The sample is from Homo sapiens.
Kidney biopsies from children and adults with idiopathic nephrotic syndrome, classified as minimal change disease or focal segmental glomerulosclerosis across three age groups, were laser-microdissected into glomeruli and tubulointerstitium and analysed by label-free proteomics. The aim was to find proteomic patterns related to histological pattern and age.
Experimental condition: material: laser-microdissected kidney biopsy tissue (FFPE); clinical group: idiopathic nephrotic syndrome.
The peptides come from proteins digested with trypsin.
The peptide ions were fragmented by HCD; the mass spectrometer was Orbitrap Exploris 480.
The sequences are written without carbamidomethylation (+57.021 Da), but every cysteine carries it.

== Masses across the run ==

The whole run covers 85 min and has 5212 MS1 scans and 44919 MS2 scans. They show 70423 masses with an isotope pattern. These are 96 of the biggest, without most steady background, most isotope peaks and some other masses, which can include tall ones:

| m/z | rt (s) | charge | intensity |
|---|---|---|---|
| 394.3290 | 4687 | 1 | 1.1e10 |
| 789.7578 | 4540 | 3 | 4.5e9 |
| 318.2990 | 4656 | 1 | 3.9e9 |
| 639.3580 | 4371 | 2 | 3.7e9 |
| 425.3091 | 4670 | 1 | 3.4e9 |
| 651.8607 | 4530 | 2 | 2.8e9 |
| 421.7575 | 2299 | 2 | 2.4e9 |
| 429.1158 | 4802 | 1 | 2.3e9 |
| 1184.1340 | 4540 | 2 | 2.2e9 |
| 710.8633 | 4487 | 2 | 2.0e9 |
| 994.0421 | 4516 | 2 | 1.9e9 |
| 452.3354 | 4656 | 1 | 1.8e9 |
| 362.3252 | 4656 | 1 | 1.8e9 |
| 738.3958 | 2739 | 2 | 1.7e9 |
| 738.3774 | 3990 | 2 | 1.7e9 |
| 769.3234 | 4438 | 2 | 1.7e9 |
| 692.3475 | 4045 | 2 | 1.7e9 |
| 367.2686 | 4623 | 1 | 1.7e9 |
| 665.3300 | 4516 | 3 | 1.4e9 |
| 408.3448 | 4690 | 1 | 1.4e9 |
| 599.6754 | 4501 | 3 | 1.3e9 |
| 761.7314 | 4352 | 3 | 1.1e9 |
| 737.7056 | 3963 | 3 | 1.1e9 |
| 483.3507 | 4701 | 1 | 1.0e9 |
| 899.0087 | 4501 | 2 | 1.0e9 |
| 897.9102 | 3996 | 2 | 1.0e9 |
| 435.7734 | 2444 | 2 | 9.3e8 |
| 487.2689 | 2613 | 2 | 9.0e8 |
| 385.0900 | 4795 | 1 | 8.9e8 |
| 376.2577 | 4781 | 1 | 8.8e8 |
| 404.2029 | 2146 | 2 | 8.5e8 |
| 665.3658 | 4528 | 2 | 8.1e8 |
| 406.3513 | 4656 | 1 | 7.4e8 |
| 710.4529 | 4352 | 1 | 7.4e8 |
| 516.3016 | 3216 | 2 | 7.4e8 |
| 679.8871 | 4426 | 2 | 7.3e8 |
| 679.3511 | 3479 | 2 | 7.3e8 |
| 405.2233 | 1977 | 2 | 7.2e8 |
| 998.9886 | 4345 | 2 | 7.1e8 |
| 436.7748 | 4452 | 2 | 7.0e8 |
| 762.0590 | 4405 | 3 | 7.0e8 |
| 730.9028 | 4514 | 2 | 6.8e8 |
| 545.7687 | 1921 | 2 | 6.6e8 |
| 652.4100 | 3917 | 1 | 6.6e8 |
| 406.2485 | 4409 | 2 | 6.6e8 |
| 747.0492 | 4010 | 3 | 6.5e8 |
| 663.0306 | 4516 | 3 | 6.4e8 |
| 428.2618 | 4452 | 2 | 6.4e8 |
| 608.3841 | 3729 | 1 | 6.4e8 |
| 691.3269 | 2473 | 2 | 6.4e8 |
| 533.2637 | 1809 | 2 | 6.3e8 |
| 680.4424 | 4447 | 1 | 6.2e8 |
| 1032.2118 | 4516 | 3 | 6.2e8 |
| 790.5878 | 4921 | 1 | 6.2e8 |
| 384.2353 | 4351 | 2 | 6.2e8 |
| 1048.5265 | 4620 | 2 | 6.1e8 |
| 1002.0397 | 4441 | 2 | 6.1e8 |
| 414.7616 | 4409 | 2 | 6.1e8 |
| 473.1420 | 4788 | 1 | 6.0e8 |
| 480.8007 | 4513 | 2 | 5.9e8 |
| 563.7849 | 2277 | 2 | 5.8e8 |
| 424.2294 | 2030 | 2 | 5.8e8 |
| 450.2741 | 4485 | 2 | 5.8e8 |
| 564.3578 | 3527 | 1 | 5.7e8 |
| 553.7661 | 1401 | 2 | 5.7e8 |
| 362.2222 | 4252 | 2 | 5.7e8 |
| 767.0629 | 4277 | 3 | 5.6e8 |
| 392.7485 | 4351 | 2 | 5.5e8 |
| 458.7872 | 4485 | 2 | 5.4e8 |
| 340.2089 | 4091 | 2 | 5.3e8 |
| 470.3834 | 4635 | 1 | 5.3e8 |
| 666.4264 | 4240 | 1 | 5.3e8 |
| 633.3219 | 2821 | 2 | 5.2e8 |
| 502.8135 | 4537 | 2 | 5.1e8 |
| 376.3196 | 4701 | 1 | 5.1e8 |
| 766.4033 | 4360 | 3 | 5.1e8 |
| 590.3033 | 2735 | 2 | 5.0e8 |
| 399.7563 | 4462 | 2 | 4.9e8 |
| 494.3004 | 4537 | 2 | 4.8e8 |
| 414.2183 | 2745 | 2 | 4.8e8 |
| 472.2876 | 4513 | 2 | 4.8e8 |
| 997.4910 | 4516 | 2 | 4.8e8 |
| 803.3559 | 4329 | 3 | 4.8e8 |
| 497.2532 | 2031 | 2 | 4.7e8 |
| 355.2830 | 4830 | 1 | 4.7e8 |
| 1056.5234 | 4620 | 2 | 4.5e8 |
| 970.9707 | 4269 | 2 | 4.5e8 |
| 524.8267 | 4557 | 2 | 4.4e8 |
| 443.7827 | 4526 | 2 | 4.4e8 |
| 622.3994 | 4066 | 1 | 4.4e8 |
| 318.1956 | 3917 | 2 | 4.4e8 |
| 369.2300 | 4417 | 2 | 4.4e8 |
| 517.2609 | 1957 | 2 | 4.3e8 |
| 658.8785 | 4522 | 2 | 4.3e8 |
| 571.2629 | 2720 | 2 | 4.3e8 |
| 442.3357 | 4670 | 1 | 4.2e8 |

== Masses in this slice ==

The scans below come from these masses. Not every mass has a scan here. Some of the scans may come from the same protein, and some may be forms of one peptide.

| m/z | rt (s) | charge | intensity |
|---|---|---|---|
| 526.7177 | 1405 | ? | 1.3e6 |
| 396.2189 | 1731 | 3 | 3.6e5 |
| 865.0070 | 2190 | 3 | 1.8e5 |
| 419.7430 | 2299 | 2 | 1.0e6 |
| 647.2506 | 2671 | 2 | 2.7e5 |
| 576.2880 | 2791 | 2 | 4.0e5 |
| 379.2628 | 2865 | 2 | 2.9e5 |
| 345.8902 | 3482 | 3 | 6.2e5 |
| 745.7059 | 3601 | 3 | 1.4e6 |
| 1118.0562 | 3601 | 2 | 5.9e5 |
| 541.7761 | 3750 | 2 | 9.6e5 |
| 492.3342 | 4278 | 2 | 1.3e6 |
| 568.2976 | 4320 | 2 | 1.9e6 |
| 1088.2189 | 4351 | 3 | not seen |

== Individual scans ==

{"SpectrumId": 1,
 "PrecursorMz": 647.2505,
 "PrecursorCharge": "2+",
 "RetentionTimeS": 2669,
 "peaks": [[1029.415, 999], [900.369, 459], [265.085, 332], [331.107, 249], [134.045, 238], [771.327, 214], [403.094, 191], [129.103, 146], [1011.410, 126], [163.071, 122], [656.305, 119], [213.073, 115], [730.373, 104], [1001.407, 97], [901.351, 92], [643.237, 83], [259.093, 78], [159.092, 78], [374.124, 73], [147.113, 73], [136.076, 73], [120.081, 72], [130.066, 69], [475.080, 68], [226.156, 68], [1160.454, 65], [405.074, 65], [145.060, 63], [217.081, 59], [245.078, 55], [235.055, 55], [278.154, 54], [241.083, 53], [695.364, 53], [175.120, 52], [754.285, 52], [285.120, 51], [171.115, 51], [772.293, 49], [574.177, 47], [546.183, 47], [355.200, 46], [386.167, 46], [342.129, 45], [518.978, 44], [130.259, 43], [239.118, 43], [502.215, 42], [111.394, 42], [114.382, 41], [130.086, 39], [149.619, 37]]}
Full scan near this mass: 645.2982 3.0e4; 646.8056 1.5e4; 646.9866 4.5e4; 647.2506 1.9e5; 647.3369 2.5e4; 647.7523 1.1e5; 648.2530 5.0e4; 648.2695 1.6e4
Candidate sequences: {"KPEDWDEEMD": "99%"}
From: Calreticulin (CALR, P27797)
Interpreted peaks:
y1: 134.045
W immonium: 159.092
ED-CO internal: 217.081
b2: 226.156
EE-H2O internal: 241.083
ED internal: 245.078
EE internal: 259.093
y2: 265.085
PED internal: 342.129
b3: 355.200
b6(2+): 386.167
EDWD internal: 546.183
PEDWD internal: 643.237
b5: 656.305
b6: 771.327
b7: 900.369
b8-H2O: 1011.410
b8: 1029.415
b9: 1160.454

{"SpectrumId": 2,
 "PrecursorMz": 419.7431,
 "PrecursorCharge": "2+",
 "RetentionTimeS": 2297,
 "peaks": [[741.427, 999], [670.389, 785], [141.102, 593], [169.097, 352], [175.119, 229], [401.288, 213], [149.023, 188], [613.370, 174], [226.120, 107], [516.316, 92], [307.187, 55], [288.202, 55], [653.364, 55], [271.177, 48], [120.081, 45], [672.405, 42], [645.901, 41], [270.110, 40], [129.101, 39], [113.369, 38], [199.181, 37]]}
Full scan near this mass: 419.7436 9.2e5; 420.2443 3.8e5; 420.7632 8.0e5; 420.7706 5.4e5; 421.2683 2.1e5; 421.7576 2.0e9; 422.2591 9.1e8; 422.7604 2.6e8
Candidate sequences: {"PAGPDILR": "99%"}
From: Protein MAL2 (MAL2, Q969L2)
Interpreted peaks:
a2: 141.102
b2: 169.097
y1: 175.119
b3: 226.120
GPD internal: 270.110
y2-NH3: 271.177
y2: 288.202
y5(2+): 307.187
y3: 401.288
y4: 516.316
y5: 613.370
y6-NH3: 653.364
y6: 670.389
y7: 741.427

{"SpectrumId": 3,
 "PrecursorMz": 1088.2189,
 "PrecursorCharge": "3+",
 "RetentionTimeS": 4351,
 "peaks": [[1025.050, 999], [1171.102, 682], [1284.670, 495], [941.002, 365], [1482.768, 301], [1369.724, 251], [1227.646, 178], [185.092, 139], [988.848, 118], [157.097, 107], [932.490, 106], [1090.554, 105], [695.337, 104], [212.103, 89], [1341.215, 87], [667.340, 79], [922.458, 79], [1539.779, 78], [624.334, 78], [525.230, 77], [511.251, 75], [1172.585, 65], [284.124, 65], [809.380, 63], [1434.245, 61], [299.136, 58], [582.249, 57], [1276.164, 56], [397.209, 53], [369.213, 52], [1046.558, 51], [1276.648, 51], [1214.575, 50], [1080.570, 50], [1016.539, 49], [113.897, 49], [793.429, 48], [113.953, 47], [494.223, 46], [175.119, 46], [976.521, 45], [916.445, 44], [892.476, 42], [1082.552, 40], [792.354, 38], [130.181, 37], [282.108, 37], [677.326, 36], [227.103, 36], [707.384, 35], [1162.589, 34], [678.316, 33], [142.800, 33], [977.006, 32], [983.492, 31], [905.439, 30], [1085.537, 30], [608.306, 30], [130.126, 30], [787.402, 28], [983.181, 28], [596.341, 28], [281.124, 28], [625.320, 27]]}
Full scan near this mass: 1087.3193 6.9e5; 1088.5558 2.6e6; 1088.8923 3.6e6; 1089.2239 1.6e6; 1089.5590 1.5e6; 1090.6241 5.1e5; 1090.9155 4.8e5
Candidate sequences: {"SPNPEGINIYEPAPPTGPTQRPLETLGNFR": "99%"}
From: F-box only protein 50 (NCCRP1, Q6ZVX7)
Interpreted peaks:
a2: 157.097
y1: 175.119
b2: 185.092
PN internal: 212.103
PE internal: 227.103
b3-H2O: 281.124
b3-NH3: 282.108
PEG internal: 284.124
b3: 299.136
PEGI internal: 397.209
PEGIN internal: 511.251
b5: 525.230
b6: 582.249
PNPEGI internal: 608.306
PEGINI internal: 624.334
a7: 667.340
b7-H2O: 677.326
b7-NH3: 678.316
b7: 695.337
y6: 707.384
b8-NH3: 792.354
y14(2+): 793.429
b8: 809.380
y16(2+): 892.476
b9-NH3: 905.439
b9: 922.458
y8-NH3: 932.490
y17(2+): 941.002
y18(2+): 976.521
y27(3+): 988.848
y19-NH3(2+): 1016.539
y19(2+): 1025.050
y9: 1046.558
y20-H2O(2+): 1080.570
prec-NH3(3+): 1082.552
b10: 1085.537
y21-NH3(2+): 1162.589
y21(2+): 1171.102
b11: 1214.575
y22(2+): 1227.646
y23-NH3(2+): 1276.164
y23(2+): 1284.670
y24(2+): 1341.215
y25(2+): 1369.724
y26(2+): 1434.245
y27(2+): 1482.768
y28(2+): 1539.779

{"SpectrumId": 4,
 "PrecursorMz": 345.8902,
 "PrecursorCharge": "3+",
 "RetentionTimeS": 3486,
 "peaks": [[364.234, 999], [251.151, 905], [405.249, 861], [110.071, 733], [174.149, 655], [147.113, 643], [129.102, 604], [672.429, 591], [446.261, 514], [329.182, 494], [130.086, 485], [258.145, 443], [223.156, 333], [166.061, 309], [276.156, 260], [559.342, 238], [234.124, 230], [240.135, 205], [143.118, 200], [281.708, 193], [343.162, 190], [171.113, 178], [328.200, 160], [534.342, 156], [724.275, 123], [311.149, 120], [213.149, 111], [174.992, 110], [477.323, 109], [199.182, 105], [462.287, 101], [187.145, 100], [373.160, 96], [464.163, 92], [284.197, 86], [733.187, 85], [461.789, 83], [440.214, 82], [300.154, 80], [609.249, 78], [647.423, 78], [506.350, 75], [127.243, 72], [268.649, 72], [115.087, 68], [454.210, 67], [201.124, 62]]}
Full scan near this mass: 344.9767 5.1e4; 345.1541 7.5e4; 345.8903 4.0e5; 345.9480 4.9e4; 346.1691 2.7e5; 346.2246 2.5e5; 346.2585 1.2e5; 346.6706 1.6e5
Candidate sequences: {"LLHLLGLEK": "99%"}
From: Ultra-long-chain fatty acid omega-hydroxylase (CYP4F22, Q6NT55)
Interpreted peaks:
H immonium: 110.071
y1-H2O: 129.102
y1-NH3: 130.086
LG-CO internal: 143.118
y1: 147.113
LG internal: 171.113
a2: 199.182
LH-CO internal: 223.156
LH internal: 251.151
y2-H2O: 258.145
y2: 276.156
LLG internal: 284.197
GLE internal: 300.154
y6-NH3(2+): 328.200
b3: 364.234
y7(2+): 405.249
y4: 446.261
y8(2+): 461.789
b4: 477.323
y5: 559.342
b6: 647.423
y6: 672.429

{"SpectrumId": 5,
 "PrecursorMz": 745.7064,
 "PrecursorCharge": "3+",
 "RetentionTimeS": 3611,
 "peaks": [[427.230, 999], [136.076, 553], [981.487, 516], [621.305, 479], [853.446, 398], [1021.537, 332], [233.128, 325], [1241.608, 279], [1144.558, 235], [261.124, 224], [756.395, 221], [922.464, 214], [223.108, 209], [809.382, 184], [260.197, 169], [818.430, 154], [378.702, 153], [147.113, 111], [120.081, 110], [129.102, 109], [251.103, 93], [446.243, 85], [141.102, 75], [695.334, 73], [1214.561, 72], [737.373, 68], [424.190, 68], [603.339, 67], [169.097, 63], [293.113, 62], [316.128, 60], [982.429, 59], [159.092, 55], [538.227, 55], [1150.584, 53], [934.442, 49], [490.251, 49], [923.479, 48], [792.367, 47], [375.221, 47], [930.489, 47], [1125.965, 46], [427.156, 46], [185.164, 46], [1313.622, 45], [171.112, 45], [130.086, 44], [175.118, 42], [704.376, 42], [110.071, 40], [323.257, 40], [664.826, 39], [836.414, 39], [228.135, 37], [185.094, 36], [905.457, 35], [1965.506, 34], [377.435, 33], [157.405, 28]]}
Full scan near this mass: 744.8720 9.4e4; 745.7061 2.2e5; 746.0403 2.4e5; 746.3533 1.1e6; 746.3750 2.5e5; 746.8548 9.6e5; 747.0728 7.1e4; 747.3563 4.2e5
Against scan 3, the neutral mass is about 1027.54 Da lighter. Recurring here: that scan's b2, b7, b8, b9, b11 and y1. Moved by the same mass, divided by the ion's charge: that scan's y16(2+) to 378.702 (y7(2+) here), y17(2+) to 427.230 (y8(2+) here).
Candidate sequences: {"SPNPEGINIYEPAPPTGPTQR": "90%"}
From: F-box only protein 50 (NCCRP1, Q6ZVX7)
Interpreted peaks:
Y immonium: 136.076
PA-CO internal: 141.102
PA internal: 169.097
GI internal: 171.112
y1: 175.118
b2: 185.094
IN internal: 228.135
YE internal: 293.113
y7(2+): 378.702
y8(2+): 427.230
b7: 695.334
y7: 756.395
b8-NH3: 792.367
b8: 809.382
y15-H2O(2+): 818.430
y8-NH3: 836.414
y8: 853.446
b9: 922.464
y10: 1021.537
y11: 1150.584
b11: 1214.561
y12: 1313.622

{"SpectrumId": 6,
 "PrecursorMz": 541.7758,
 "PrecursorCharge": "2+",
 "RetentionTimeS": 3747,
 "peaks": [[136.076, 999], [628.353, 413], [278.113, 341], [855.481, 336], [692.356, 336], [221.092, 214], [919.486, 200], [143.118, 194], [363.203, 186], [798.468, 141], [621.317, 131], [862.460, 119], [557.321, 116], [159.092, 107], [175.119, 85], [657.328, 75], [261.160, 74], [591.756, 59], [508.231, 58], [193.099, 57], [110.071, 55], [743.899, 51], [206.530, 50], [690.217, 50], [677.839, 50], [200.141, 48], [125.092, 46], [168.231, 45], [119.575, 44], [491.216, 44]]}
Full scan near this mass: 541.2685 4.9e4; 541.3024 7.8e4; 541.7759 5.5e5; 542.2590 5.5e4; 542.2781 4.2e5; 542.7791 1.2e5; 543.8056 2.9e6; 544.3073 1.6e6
Candidate sequences: {"YGGIALM[Oxidation]WR": "90%", "YGGIALMW[Oxidation]R": "10%"}
Same sequence; the site is what is uncertain.
From: 6-phosphogluconate dehydrogenase, decarboxylating (PGD, P52209)
Interpreted peaks (best match):
Y immonium: 136.076
W immonium: 159.092
y1: 175.119
a2: 193.099
b2: 221.092
b3: 278.113
y3: 508.231
y4-CH4SO: 557.321
y4: 621.317
y5-CH4SO: 628.353
y5: 692.356
y8-CH4SO: 855.481
y7: 862.460
y8: 919.486

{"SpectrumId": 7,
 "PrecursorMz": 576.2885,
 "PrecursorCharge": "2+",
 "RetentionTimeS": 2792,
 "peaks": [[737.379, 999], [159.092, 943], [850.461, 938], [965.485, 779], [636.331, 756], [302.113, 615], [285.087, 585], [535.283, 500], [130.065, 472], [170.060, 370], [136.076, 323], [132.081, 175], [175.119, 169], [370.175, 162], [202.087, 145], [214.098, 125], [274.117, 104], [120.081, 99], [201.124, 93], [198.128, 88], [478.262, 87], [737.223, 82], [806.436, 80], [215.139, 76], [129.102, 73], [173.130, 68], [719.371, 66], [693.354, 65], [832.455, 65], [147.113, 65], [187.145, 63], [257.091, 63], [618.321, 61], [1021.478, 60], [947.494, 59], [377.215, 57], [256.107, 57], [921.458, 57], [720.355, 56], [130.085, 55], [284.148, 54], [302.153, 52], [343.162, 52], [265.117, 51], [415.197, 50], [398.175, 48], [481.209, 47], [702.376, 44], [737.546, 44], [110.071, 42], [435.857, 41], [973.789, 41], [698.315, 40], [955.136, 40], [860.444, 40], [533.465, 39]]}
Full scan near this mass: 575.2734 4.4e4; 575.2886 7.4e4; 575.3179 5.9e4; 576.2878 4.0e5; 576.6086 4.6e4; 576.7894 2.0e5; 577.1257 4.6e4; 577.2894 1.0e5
Candidate sequences: {"WDLTTGTTTR": "99%"}
From: Small ribosomal subunit protein RACK1 (RACK1, P63244)
Interpreted peaks:
W immonium: 159.092
y1: 175.119
LT-CO internal: 187.145
LT internal: 215.139
a2: 274.117
b2: 302.113
y3: 377.215
b3: 415.197
y4: 478.262
y5: 535.283
y6-H2O: 618.321
y6: 636.331
y7-H2O: 719.371
y7-NH3: 720.355
y7: 737.379
y8-H2O: 832.455
y8: 850.461
y9: 965.485

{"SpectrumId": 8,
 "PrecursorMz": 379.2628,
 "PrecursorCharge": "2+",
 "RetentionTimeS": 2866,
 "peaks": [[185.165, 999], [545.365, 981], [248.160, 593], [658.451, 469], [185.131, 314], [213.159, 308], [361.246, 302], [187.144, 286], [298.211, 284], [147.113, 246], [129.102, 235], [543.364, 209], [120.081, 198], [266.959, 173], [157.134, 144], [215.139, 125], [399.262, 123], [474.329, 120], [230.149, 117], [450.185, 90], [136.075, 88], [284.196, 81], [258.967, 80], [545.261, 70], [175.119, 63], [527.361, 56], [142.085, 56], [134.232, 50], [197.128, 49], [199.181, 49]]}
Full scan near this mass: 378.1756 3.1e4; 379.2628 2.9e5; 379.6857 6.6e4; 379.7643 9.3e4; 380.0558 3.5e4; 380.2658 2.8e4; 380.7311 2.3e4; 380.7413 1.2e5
Candidate sequences: {"VLALLTK": "99%"}
From: Neurobeachin-like protein 2 (NBEAL2, Q6ZNJ1)
Interpreted peaks:
y1-H2O: 129.102
y1: 147.113
a2: 185.165
LT-CO internal: 187.144
LT-H2O internal: 197.128
b2: 213.159
LT internal: 215.139
y2-H2O: 230.149
y2: 248.160
b3: 284.196
LAL internal: 298.211
y3: 361.246
ALLT internal: 399.262
y4: 474.329
y5: 545.365
y6: 658.451

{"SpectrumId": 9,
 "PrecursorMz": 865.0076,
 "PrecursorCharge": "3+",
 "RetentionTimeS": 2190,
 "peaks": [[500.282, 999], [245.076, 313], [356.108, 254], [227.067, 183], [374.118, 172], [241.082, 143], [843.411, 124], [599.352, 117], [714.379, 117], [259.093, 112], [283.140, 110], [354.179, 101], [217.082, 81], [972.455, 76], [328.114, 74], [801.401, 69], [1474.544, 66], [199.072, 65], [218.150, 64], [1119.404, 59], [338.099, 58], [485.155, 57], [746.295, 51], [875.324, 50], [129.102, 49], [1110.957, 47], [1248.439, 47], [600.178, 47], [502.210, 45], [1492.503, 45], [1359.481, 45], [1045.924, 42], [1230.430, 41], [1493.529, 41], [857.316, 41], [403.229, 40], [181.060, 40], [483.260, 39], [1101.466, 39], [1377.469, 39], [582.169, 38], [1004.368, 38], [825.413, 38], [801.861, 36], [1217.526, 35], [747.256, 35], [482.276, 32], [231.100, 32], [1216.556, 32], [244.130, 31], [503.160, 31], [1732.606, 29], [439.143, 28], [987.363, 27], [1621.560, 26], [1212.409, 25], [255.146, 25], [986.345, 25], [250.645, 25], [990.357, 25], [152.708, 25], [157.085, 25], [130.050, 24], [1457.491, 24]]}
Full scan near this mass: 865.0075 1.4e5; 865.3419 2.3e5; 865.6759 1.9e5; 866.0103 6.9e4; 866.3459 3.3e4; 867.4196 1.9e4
Candidate sequences: {"EDEEDEEDKEEDEEEDVPGQAK": "99%"}
From: Calreticulin (CALR, P27797)
Interpreted peaks:
y1-H2O: 129.102
a2: 217.082
y2: 218.150
b2-H2O: 227.067
EE-H2O internal: 241.082
DK internal: 244.130
b2: 245.076
y5(2+): 250.645
EE internal: 259.093
PGQ internal: 283.140
PGQA internal: 354.179
b3-H2O: 356.108
b3: 374.118
y4: 403.229
y5-NH3: 483.260
b4-H2O: 485.155
y5: 500.282
b4: 503.160
y6: 599.352
b5-H2O: 600.178
y7: 714.379
y14(2+): 801.861
y8-H2O: 825.413
y8: 843.411
y9: 972.455
y18(2+): 1045.924
b9: 1119.404
b10-H2O: 1230.430
b10: 1248.439
b11-H2O: 1359.481
b11: 1377.469
b12: 1492.503
b13: 1621.560
b14-H2O: 1732.606

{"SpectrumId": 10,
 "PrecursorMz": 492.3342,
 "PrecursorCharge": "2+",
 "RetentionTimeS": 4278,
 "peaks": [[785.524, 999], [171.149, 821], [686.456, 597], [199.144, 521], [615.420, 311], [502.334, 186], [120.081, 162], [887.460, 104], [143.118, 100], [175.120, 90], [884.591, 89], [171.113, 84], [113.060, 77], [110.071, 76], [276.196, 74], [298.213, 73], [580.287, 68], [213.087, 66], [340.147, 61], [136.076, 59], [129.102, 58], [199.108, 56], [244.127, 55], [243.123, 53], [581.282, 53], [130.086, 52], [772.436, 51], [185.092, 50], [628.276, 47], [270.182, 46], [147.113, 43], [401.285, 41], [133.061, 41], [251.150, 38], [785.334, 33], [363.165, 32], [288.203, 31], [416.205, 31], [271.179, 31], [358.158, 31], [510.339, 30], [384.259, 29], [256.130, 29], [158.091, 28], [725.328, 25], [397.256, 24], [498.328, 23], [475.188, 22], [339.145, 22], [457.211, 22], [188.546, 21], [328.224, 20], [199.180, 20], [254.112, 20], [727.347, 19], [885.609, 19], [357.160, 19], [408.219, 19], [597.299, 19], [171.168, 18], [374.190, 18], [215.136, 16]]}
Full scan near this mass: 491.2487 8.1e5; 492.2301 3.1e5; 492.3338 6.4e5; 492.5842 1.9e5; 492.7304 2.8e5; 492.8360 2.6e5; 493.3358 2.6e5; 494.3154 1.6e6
Candidate sequences: {"VVVALTLLR": "99%"}
From: Ultra-long-chain fatty acid omega-hydroxylase (CYP4F22, Q6NT55)
Interpreted peaks:
VA-CO internal: 143.118
y1-NH3: 158.091
VA internal: 171.113
a2: 171.149
y1: 175.120
b2: 199.144
VVA internal: 270.182
y2-NH3: 271.179
y2: 288.203
b3: 298.213
LTL internal: 328.224
y3-NH3: 384.259
y3: 401.285
y4: 502.334
y5: 615.420
y6: 686.456
y7: 785.524
y8: 884.591

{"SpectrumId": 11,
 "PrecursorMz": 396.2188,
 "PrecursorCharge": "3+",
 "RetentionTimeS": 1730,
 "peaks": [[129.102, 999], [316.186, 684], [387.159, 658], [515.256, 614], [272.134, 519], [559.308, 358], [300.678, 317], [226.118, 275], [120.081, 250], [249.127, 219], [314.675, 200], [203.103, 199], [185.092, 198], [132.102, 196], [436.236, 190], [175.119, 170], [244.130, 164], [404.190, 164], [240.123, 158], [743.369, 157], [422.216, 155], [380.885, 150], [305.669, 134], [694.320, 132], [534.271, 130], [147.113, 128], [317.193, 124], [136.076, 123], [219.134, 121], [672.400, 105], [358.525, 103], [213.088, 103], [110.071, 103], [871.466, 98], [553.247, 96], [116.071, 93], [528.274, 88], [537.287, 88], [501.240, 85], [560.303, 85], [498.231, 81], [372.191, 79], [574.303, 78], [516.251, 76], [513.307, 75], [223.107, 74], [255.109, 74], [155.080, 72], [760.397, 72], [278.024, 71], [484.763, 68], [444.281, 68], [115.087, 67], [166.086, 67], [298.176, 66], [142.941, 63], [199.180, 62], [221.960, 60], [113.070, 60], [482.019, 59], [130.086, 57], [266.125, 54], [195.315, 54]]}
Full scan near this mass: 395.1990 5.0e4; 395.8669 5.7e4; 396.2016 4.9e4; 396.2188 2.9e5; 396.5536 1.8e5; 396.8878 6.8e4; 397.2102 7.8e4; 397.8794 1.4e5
Candidate sequences: {"LARLDTNSPSI": "50%", "another sequence or form": "50%"}
From: Neurobeachin-like protein 2 (NBEAL2, Q6ZNJ1), if the peptide is right
Interpreted peaks:
y1: 132.102
y2: 219.134
y3-H2O: 298.176
y3: 316.186
y10(3+): 358.525
b8(2+): 436.236
b9(2+): 484.763
b10(2+): 528.274
y10(2+): 537.287
b8: 871.466

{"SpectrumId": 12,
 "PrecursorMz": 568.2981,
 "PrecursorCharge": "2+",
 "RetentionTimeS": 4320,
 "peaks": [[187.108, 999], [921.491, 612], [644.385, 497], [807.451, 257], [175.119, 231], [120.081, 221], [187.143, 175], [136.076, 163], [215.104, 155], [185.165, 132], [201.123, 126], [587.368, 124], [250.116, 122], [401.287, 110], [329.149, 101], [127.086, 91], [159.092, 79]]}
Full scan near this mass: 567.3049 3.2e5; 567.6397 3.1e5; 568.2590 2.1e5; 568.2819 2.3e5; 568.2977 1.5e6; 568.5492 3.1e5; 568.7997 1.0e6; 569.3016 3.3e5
Candidate sequences: {"DVNYGWIIR": "99%"}
From: Cytochrome b (MT-CYB, P00156)
Interpreted peaks:
Y immonium: 136.076
W immonium: 159.092
y1: 175.119
a2: 187.108
b2: 215.104
b3: 329.149
y3: 401.287
y4: 587.368
y5: 644.385
y6: 807.451
y7: 921.491

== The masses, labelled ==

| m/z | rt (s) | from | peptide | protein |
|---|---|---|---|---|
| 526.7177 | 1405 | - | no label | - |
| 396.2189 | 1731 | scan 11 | LARLDTNSPSI (uncertain) | NBEAL2, if the peptide is right |
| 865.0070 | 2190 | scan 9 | EDEEDEEDKEEDEEEDVPGQAK | CALR |
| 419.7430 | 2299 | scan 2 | PAGPDILR | MAL2 |
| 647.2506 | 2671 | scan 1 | KPEDWDEEMD | CALR |
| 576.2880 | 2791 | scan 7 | WDLTTGTTTR | RACK1 |
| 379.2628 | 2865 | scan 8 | VLALLTK | NBEAL2 |
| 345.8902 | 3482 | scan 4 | LLHLLGLEK | CYP4F22 |
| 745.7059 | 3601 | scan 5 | SPNPEGINIYEPAPPTGPTQR | NCCRP1 |
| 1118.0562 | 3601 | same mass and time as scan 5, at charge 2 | SPNPEGINIYEPAPPTGPTQR | NCCRP1 |
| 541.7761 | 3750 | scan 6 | YGGIALM[Oxidation]WR (site uncertain) | PGD |
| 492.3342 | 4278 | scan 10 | VVVALTLLR | CYP4F22 |
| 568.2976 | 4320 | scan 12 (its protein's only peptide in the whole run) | DVNYGWIIR | MT-CYB (rests on one peptide) |
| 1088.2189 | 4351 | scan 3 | SPNPEGINIYEPAPPTGPTQRPLETLGNFR | NCCRP1 |

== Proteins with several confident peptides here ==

- Scans 1 and 9: 2 peptides of Calreticulin (CALR, P27797). These scans cover residues 249-258 and 393-414 of its 417 residues.
- Scans 3 and 5: 2 peptides of F-box only protein 50 (NCCRP1, Q6ZVX7). These scans cover residues 108-137 of its 275 residues.
- Scans 4 and 10: 2 peptides of Ultra-long-chain fatty acid omega-hydroxylase (CYP4F22, Q6NT55). These scans cover residues 8-16 and 487-495 of its 531 residues.